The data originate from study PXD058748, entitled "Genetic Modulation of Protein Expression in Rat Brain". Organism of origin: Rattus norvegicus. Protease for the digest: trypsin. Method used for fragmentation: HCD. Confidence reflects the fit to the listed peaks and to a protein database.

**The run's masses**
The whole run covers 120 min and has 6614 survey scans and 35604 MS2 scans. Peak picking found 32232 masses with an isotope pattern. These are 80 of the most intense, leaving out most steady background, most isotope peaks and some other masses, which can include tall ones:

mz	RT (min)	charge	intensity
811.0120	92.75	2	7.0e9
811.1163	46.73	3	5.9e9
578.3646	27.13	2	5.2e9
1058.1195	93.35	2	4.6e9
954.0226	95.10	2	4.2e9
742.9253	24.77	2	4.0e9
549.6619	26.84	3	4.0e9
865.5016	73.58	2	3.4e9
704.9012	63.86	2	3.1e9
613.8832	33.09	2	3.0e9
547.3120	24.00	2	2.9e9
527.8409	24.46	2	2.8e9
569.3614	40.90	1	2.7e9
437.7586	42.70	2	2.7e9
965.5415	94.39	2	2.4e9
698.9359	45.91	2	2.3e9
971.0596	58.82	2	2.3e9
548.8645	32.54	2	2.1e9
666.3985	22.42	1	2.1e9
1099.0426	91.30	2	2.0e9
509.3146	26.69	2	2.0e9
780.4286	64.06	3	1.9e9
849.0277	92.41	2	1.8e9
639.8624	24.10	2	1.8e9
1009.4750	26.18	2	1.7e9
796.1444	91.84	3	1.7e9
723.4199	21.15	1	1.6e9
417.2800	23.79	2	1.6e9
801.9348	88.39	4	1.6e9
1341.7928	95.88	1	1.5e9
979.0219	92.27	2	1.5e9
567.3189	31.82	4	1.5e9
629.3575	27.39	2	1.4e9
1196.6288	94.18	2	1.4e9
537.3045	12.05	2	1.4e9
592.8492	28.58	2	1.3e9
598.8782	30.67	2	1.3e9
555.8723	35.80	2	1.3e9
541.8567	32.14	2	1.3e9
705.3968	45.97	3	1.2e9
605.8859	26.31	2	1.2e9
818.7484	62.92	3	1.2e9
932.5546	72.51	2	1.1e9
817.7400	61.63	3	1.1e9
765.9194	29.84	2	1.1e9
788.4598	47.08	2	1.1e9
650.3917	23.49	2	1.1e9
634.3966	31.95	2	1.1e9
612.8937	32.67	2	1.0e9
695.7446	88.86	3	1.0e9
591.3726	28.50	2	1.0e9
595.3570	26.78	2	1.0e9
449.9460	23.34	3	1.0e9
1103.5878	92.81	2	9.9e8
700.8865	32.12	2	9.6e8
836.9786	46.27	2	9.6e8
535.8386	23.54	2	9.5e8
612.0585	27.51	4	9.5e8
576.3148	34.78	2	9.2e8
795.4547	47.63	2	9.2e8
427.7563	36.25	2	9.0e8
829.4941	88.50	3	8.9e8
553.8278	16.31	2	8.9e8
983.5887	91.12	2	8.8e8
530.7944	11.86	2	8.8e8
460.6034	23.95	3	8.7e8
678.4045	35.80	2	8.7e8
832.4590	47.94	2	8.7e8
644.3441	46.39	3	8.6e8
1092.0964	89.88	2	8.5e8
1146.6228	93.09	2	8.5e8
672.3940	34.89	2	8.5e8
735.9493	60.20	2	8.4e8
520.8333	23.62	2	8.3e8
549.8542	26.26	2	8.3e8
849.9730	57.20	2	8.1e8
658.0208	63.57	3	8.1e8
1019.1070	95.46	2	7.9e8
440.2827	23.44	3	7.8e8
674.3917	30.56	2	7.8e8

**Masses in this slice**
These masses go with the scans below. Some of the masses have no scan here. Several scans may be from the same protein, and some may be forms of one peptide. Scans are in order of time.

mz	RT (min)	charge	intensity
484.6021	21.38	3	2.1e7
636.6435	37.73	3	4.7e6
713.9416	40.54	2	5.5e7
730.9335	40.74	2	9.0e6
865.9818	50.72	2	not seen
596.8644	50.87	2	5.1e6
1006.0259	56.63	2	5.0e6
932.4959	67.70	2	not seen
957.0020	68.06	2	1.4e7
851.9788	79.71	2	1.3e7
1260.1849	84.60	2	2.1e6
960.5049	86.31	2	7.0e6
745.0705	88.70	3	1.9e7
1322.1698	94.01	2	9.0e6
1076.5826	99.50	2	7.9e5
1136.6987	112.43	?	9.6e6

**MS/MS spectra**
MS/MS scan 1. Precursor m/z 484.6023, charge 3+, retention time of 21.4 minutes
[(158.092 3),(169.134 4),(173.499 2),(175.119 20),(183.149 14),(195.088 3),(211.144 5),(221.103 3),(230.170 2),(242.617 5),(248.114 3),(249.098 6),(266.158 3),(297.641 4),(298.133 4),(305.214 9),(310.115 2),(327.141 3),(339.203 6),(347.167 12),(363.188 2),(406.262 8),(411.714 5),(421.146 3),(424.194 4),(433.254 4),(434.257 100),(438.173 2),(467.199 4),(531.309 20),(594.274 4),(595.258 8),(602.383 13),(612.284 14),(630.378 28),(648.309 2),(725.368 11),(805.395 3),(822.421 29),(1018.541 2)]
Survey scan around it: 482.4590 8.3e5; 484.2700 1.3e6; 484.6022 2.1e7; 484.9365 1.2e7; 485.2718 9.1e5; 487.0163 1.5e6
Hits:
#1 (+304.21)-EPVPLQHGDR: high
Peak assignments:
175.119 → y1 +R
347.167 → y3 +GD
242.617 → y4++ +H
612.284 → y5 +Q
725.368 → y6 +L
363.188 → y6++
822.421 → y7 +P
411.714 → y7++
1018.541 → y9 +PV
434.257 → b1 +(+304.21)-E
531.309 → b2 +P
630.378 → b3 +V
158.092 → y1-NH3
467.199 → y4-NH3
594.274 → y5-H2O
595.258 → y5-NH3
297.641 → y5-H2O++
298.133 → y5-NH3++
805.395 → y7-NH3
406.262 → a1
602.383 → a3
183.149 → internal-PL-CO
195.088 → internal-HG
211.144 → internal-PL
310.115 → internal-HGD
339.203 → internal-PLQ
438.173 → internal-QHGD
648.309 → internal-PLQHGD
305.214 → tag ion

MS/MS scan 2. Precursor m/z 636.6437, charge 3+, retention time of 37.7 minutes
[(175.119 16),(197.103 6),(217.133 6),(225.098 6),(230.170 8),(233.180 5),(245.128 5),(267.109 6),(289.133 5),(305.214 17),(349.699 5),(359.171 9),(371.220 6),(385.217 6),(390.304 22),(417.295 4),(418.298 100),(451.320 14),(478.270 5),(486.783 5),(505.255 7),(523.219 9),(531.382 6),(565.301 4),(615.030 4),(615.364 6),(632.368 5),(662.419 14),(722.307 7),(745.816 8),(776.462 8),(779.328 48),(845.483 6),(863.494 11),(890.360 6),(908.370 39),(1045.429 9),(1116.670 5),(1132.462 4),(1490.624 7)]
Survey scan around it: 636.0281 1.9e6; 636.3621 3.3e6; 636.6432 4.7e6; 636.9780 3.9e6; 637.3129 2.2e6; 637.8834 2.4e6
Hits:
#1 (+304.21)-IPFNSHEGGC(+57.02)GAAMR: high
Peak assignments:
175.119 → y1 +R
505.255 → y5
722.307 → y7 +GC(+57.02)
779.328 → y8 +G
908.370 → y9 +E
1045.429 → y10 +H
523.219 → y10++
1132.462 → y11 +S
1490.624 → y14 +PFN
745.816 → y14++
418.298 → b1 +(+304.21)-I
662.419 → b3 +PF
776.462 → b4 +N
863.494 → b5 +S
565.301 → b7++ +HE
289.133 → y2-NH3
890.360 → y9-H2O
845.483 → b5-H2O
390.304 → a1
197.103 → internal-SH-CO
217.133 → internal-PF-CO
225.098 → internal-SH
245.128 → internal-PF
267.109 → internal-HE
359.171 → internal-PFN
305.214 → tag ion

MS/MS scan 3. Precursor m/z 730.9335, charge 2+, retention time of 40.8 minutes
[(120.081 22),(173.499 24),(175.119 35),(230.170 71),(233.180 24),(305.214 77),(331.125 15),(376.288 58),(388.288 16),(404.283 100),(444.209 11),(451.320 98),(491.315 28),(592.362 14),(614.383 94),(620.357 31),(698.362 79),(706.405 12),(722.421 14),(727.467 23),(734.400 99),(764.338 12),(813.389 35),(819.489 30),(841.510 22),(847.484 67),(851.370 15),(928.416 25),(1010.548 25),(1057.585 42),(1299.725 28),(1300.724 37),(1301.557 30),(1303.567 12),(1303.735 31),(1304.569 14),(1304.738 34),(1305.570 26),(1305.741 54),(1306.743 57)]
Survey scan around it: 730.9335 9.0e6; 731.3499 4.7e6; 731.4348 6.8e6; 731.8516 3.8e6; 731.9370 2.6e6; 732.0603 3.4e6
Hits:
#1 (+304.21)-VSENIYK(+304.21): high
Peak assignments:
451.320 → y1 +K(+304.21)
614.383 → y2 +Y
727.467 → y3 +I
841.510 → y4 +N
1057.585 → y6 +SE
404.283 → b1 +(+304.21)-V
491.315 → b2 +S
620.357 → b3 +E
734.400 → b4 +N
847.484 → b5 +I
1010.548 → b6 +Y
376.288 → a1
592.362 → a3
706.405 → a4
819.489 → a5
722.421 → precursor-NH3++
331.125 → internal-SEN
444.209 → internal-SENI
305.214 → tag ion

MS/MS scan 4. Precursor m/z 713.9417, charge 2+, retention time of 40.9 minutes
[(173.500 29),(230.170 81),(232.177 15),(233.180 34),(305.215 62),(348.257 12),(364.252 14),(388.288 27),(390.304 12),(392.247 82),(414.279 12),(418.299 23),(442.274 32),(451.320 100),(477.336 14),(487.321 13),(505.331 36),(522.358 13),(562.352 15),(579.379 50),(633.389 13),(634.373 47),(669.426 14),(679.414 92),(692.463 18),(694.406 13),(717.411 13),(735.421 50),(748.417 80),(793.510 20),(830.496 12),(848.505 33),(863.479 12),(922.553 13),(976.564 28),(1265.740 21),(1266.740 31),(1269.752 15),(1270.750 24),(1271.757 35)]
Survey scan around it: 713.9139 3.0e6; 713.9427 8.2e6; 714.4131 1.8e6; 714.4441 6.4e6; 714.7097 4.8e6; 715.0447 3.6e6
Hits:
#1 (+304.21)-SIETIQK(+304.21): high
Peak assignments:
451.320 → y1 +K(+304.21)
579.379 → y2 +Q
692.463 → y3 +I
793.510 → y4 +T
922.553 → y5 +E
392.247 → b1 +(+304.21)-S
505.331 → b2 +I
634.373 → b3 +E
735.421 → b4 +T
848.505 → b5 +I
976.564 → b6 +Q
562.352 → y2-NH3
487.321 → b2-H2O
717.411 → b4-H2O
830.496 → b5-H2O
364.252 → a1
477.336 → a2
305.215 → tag ion

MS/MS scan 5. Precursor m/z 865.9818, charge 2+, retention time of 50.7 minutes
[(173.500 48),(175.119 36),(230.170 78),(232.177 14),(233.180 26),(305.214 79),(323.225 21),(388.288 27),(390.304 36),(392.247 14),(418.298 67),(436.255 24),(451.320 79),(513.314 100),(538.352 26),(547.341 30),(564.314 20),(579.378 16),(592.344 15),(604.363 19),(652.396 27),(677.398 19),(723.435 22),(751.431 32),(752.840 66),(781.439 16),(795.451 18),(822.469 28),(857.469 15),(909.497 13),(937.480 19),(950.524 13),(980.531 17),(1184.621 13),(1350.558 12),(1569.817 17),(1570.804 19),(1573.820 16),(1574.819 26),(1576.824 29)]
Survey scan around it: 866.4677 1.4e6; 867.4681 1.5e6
Hits:
#1 (+304.21)-LEGFAQENSK(+304.21): high
Peak assignments:
451.320 → y1 +K(+304.21)
538.352 → y2 +S
652.396 → y3 +N
781.439 → y4 +E
909.497 → y5 +Q
980.531 → y6 +A
1184.621 → y8 +GF
418.298 → b1 +(+304.21)-L
547.341 → b2 +E
604.363 → b3 +G
751.431 → b4 +F
822.469 → b5 +A
950.524 → b6 +Q
390.304 → a1
723.435 → a4
857.469 → precursor-NH3++
305.214 → tag ion

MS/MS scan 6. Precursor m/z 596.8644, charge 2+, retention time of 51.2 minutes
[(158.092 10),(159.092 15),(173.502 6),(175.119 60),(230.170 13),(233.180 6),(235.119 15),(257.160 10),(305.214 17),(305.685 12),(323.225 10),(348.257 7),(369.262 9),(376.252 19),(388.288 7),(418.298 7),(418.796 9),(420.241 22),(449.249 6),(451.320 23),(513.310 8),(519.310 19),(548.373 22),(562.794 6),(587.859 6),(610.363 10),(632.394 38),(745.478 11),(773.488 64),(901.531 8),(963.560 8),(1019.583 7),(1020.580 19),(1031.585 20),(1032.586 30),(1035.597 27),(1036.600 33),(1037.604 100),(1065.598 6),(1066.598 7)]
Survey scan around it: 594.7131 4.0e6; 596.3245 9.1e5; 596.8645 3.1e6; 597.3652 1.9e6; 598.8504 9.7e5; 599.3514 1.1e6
Hits:
#1 (+304.21)-DVLLSSVR: high
Peak assignments:
175.119 → y1 +R
773.488 → y7
420.241 → b1 +(+304.21)-D
519.310 → b2 +V
632.394 → b3 +L
745.478 → b4 +L
158.092 → y1-NH3
257.160 → y2-NH3
901.531 → b6-H2O
587.859 → precursor-H2O++
305.214 → tag ion

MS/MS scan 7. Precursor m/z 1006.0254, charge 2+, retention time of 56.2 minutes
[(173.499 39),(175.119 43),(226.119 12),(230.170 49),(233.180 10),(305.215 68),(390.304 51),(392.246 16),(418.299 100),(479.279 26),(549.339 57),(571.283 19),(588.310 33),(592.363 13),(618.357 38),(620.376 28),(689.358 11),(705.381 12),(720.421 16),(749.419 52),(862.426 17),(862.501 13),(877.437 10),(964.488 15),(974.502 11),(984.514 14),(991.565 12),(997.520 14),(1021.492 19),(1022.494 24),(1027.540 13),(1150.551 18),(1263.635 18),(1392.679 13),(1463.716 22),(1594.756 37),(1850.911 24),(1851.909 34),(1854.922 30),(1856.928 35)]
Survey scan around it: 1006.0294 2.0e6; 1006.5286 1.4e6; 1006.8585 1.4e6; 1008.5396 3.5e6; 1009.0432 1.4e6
Hits:
#1 (+304.21)-IMAELQGSSTTPQTSR: high
Peak assignments:
175.119 → y1 +R
588.310 → y5
689.358 → y6 +T
877.437 → y8 +ST
1021.492 → y10 +GS
418.299 → b1 +(+304.21)-I
549.339 → b2 +M
620.376 → b3 +A
749.419 → b4 +E
862.501 → b5 +L
571.283 → y5-NH3
390.304 → a1
997.520 → precursor-NH3++
226.119 → internal-PQ
305.215 → tag ion
1022.494 → y10 isotope

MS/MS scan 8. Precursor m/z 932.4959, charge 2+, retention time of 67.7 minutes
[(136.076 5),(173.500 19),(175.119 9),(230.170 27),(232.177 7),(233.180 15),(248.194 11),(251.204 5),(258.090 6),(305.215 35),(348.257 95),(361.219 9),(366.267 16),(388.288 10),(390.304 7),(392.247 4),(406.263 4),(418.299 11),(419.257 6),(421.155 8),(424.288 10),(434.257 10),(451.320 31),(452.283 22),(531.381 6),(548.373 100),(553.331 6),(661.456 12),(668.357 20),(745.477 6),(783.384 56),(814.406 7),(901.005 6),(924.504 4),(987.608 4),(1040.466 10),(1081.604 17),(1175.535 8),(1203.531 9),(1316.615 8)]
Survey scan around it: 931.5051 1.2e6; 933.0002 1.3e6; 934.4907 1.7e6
Hits:
#1 (+304.21)-FTDDPC(+57.02)YLPK(+304.21): high
Peak assignments:
451.320 → y1 +K(+304.21)
548.373 → y2 +P
661.456 → y3 +L
1081.604 → y6 +PC(+57.02)Y
452.283 → b1 +(+304.21)-F
553.331 → b2 +T
668.357 → b3 +D
783.384 → b4 +D
1040.466 → b6 +PC(+57.02)
1203.531 → b7 +Y
1316.615 → b8 +L
424.288 → a1
1175.535 → a7
258.090 → internal-PC(+57.02)
421.155 → internal-PC(+57.02)Y
136.076 → Y immonium
305.215 → tag ion

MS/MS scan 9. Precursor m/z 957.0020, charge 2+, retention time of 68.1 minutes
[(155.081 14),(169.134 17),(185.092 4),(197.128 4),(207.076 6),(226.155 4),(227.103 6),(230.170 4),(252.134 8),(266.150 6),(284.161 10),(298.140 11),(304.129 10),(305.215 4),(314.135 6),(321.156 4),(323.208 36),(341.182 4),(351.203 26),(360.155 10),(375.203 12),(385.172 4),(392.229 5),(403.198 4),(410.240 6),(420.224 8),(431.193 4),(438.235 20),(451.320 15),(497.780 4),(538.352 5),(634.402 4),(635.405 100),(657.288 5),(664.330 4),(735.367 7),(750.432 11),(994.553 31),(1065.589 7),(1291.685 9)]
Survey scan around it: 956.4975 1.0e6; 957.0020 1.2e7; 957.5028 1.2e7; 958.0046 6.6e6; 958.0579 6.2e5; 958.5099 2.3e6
Hits:
#1 (+42.01)-AAPGPVSPEAPFDPSK(+304.21): high
Peak assignments:
451.320 → y1 +K(+304.21)
538.352 → y2 +S
635.405 → y3 +P
750.432 → y4 +D
994.553 → y6 +PF
1065.589 → y7 +A
1291.685 → y9 +PE
185.092 → b2 +(+42.01)-AA
321.156 → b4-H2O
155.081 → internal-PG
169.134 → internal-PV-CO
197.128 → internal-PV
227.103 → internal-PE
252.134 → internal-PGP
266.150 → internal-PVS-H2O
284.161 → internal-PVS
298.140 → internal-PEA
314.135 → internal-SPE
341.182 → internal-GPVS
351.203 → internal-PGPV
360.155 → internal-PFD
385.172 → internal-SPEA
431.193 → internal-APFD
438.235 → internal-PGPVS
657.288 → internal-PEAPFD
305.215 → tag ion

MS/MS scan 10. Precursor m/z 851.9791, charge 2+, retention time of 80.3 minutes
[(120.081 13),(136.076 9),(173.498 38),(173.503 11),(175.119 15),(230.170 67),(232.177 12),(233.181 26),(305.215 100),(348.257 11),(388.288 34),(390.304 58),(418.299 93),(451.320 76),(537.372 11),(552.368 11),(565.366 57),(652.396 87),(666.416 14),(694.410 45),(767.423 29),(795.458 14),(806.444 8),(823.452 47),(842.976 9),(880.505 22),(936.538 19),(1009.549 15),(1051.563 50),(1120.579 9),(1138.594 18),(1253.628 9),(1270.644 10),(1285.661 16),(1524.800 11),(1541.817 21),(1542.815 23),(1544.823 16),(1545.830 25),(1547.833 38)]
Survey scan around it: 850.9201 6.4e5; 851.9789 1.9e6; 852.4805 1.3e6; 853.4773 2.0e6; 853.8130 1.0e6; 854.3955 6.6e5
Hits:
#1 (+304.21)-LFEELDSNK(+304.21): high
Peak assignments:
451.320 → y1 +K(+304.21)
652.396 → y3 +SN
767.423 → y4 +D
880.505 → y5 +L
1009.549 → y6 +E
1285.661 → y8 +FE
418.299 → b1 +(+304.21)-L
565.366 → b2 +F
694.410 → b3 +E
823.452 → b4 +E
936.538 → b5 +L
1051.563 → b6 +D
1138.594 → b7 +S
1120.579 → b7-H2O
390.304 → a1
537.372 → a2
666.416 → a3
795.458 → a4
842.976 → precursor-H2O++
120.081 → F immonium
305.215 → tag ion

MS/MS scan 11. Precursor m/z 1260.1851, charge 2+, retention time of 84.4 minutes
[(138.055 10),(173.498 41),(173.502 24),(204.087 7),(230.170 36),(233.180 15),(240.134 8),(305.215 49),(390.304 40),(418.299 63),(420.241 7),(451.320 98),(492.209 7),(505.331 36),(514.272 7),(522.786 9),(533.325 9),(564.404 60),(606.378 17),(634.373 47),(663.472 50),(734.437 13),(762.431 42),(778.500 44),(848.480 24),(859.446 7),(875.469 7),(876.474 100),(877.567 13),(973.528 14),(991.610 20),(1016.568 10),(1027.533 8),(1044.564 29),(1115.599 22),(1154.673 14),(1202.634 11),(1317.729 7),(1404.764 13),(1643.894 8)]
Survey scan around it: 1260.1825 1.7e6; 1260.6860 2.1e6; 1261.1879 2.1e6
Hits:
#1 (+304.21)-LSEQNPAASYYNVDVLK(+304.21): high
Peak assignments:
451.320 → y1 +K(+304.21)
564.404 → y2 +L
663.472 → y3 +V
778.500 → y4 +D
877.567 → y5 +V
991.610 → y6 +N
1154.673 → y7 +Y
1317.729 → y8 +Y
1404.764 → y9 +S
1643.894 → y12 +PAA
418.299 → b1 +(+304.21)-L
505.331 → b2 +S
634.373 → b3 +E
762.431 → b4 +Q
876.474 → b5 +N
973.528 → b6 +P
1044.564 → b7 +A
1115.599 → b8 +A
1202.634 → b9 +S
859.446 → b5-NH3
1027.533 → b7-NH3
390.304 → a1
606.378 → a3
734.437 → a4
848.480 → a5
1016.568 → a7
240.134 → internal-PAA
492.209 → internal-YNVD
305.215 → tag ion

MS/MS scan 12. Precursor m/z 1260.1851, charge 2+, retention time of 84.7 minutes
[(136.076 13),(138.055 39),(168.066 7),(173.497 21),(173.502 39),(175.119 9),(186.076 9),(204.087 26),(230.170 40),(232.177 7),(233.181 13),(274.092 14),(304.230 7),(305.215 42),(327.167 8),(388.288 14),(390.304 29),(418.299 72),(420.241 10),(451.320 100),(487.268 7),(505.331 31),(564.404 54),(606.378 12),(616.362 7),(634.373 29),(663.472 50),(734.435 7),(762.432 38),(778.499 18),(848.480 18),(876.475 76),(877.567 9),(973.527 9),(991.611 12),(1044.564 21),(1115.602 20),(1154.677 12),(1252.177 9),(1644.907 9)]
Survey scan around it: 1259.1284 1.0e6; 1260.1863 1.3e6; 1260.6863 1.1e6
The same precursor as scan 11 and at about the same time. Recurring here: scan 11's b8, y1, y2, y3, y4, y5, y6 and y7.
Hits:
#1 (+304.21)-LSEQNPAASYYNVDVLK(+304.21): high
Peak assignments:
451.320 → y1 +K(+304.21)
564.404 → y2 +L
663.472 → y3 +V
778.499 → y4 +D
877.567 → y5 +V
991.611 → y6 +N
1154.677 → y7 +Y
418.299 → b1 +(+304.21)-L
505.331 → b2 +S
634.373 → b3 +E
762.432 → b4 +Q
876.475 → b5 +N
973.527 → b6 +P
1044.564 → b7 +A
1115.602 → b8 +A
616.362 → b3-H2O
390.304 → a1
606.378 → a3
734.435 → a4
848.480 → a5
327.167 → internal-PAAS
136.076 → Y immonium
305.215 → tag ion

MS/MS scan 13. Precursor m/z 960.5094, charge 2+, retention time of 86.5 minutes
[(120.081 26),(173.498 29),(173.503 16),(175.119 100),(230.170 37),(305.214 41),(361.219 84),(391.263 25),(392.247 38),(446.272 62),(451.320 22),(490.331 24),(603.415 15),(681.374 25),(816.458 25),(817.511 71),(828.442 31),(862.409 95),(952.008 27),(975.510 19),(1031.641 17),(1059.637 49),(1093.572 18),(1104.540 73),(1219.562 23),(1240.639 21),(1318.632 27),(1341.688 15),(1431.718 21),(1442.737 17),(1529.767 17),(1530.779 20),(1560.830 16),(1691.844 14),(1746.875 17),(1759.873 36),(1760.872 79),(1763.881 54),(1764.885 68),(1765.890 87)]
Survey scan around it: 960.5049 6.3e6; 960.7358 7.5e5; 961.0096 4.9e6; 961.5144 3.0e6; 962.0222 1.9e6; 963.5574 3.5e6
Hits:
#1 (+304.21)-SSTTFFELQESIAR: high
Peak assignments:
175.119 → y1 +R
446.272 → y4 +SIA
816.458 → y7 +LQE
392.247 → b1 +(+304.21)-S
681.374 → b4 +STT
828.442 → b5 +F
975.510 → b6 +F
120.081 → F immonium
305.214 → tag ion

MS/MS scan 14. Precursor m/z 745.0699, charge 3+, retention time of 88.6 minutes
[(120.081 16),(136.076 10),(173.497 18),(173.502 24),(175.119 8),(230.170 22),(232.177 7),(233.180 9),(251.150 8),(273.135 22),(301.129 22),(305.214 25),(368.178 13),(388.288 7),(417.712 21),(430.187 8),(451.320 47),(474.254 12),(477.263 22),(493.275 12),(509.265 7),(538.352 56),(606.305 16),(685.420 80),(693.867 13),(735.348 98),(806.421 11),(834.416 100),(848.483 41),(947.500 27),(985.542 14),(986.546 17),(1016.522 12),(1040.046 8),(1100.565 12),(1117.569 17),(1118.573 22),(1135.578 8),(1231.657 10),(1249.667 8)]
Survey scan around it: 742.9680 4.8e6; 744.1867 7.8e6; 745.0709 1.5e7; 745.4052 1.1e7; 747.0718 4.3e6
Hits:
#1 (+304.21)-GDEEVISTLHYFSK(+304.21): high
Peak assignments:
451.320 → y1 +K(+304.21)
538.352 → y2 +S
685.420 → y3 +F
848.483 → y4 +Y
985.542 → y5 +H
493.275 → y5++
477.263 → b2 +(+304.21)-GD
606.305 → b3 +E
735.348 → b4 +E
834.416 → b5 +V
947.500 → b6 +I
1135.578 → b8 +ST
1016.522 → b7-H2O
1117.569 → b8-H2O
806.421 → a5
251.150 → internal-LH
273.135 → internal-HY-CO
301.129 → internal-HY
120.081 → F immonium
136.076 → Y immonium
305.214 → tag ion
986.546 → y5 isotope
1118.573 → b8-H2O isotope

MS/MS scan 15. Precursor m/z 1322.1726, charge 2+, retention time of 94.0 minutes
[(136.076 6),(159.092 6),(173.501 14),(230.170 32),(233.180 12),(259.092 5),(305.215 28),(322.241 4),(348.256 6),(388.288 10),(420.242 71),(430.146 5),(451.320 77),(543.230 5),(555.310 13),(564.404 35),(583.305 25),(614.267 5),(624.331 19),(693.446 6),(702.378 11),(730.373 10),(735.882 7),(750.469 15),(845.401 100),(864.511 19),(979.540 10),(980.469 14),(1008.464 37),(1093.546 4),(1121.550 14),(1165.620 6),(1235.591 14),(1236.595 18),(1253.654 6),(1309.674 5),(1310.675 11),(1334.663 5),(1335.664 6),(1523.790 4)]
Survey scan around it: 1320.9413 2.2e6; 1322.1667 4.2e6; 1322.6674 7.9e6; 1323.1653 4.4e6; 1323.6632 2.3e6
Hits:
#1 (+304.21)-DYFDYINVGSWDNGELK(+304.21): fairly high
Peak assignments:
451.320 → y1 +K(+304.21)
564.404 → y2 +L
693.446 → y3 +E
750.469 → y4 +G
864.511 → y5 +N
979.540 → y6 +D
1165.620 → y7 +W
1309.674 → y9 +GS
420.242 → b1 +(+304.21)-D
583.305 → b2 +Y
730.373 → b3 +F
845.401 → b4 +D
1008.464 → b5 +Y
1121.550 → b6 +I
1235.591 → b7 +N
1334.663 → b8 +V
555.310 → a2
702.378 → a3
980.469 → a5
1093.546 → a6
136.076 → Y immonium
159.092 → W immonium
305.215 → tag ion
1236.595 → b7 isotope
1335.664 → b8 isotope

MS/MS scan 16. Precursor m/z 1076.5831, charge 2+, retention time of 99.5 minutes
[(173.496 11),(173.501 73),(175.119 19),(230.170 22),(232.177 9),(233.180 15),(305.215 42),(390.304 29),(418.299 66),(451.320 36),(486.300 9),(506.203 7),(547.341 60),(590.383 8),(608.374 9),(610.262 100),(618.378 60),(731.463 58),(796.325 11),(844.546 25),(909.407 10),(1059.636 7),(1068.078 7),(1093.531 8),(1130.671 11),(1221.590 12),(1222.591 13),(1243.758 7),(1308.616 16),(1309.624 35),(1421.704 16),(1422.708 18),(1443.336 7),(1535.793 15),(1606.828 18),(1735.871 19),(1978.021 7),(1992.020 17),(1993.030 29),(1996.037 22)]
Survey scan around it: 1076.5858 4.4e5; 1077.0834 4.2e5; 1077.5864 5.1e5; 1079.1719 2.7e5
Hits:
#1 (+304.21)-LEAIISGAALLADSSC(+57.02)TR: high
Peak assignments:
175.119 → y1 +R
610.262 → y5
796.325 → y7 +AD
909.407 → y8 +L
1093.531 → y10 +AL
1221.590 → y12 +GA
1308.616 → y13 +S
1421.704 → y14 +I
418.299 → b1 +(+304.21)-L
547.341 → b2 +E
618.378 → b3 +A
731.463 → b4 +I
844.546 → b5 +I
1059.636 → b8 +SGA
1130.671 → b9 +A
1243.758 → b10 +L
506.203 → y4-NH3
390.304 → a1
590.383 → a3
1068.078 → precursor-NH3++
305.215 → tag ion
1222.591 → y12 isotope
1422.708 → y14 isotope

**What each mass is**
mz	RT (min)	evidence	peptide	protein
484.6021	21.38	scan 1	(+304.21)-EPVPLQHGDR	Vcpip1
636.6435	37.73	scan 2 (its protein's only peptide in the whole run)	(+304.21)-IPFNSHEGGC(+57.02)GAAMR	Adprh (rests on one peptide)
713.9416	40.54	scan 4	(+304.21)-SIETIQK(+304.21)	Lrpprc
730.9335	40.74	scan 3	(+304.21)-VSENIYK(+304.21)	Lrpprc
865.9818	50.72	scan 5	(+304.21)-LEGFAQENSK(+304.21)	Grm5
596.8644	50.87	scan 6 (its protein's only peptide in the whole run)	(+304.21)-DVLLSSVR	Pdcl3 (rests on one peptide)
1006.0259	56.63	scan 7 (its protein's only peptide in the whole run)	(+304.21)-IMAELQGSSTTPQTSR	Etl4 (rests on one peptide)
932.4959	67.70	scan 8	(+304.21)-FTDDPC(+57.02)YLPK(+304.21)	Ctnna3
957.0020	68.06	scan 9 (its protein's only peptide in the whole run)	(+42.01)-AAPGPVSPEAPFDPSK(+304.21)	Higd2a (rests on one peptide)
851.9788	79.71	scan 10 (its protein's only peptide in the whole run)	(+304.21)-LFEELDSNK(+304.21)	Slc25a23 (rests on one peptide)
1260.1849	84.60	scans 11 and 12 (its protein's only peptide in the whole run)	(+304.21)-LSEQNPAASYYNVDVLK(+304.21)	Fcho2 (rests on one peptide)
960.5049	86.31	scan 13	(+304.21)-SSTTFFELQESIAR	Vcpip1
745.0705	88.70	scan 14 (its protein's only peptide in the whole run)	(+304.21)-GDEEVISTLHYFSK(+304.21)	Appl2 (rests on one peptide)
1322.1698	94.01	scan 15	(+304.21)-DYFDYINVGSWDNGELK(+304.21)	Grm5
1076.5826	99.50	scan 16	(+304.21)-LEAIISGAALLADSSC(+57.02)TR	Ctnna3
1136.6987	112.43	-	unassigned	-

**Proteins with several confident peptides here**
- Scans 1 and 13: 2 peptides of Deubiquitinating protein VCPIP1 (Vcpip1, Q8CF97). These scans cover residues 792-805 and 835-844 of its 1221 residues.
- Scans 3 and 4: 2 peptides of Leucine-rich PPR motif-containing protein, mitochondrial (Lrpprc, Q5SGE0). These scans cover residues 617-623 and 1156-1162 of its 1392 residues.
- Scans 5 and 15: 2 peptides of Metabotropic glutamate receptor 5 (Grm5, P31424). These scans cover residues 366-375 and 476-492 of its 1203 residues.
- Scans 8 and 16: 2 peptides of Catenin alpha 3 (Ctnna3, A0A0G2JX81). These scans cover residues 127-136 and 323-340 of its 914 residues.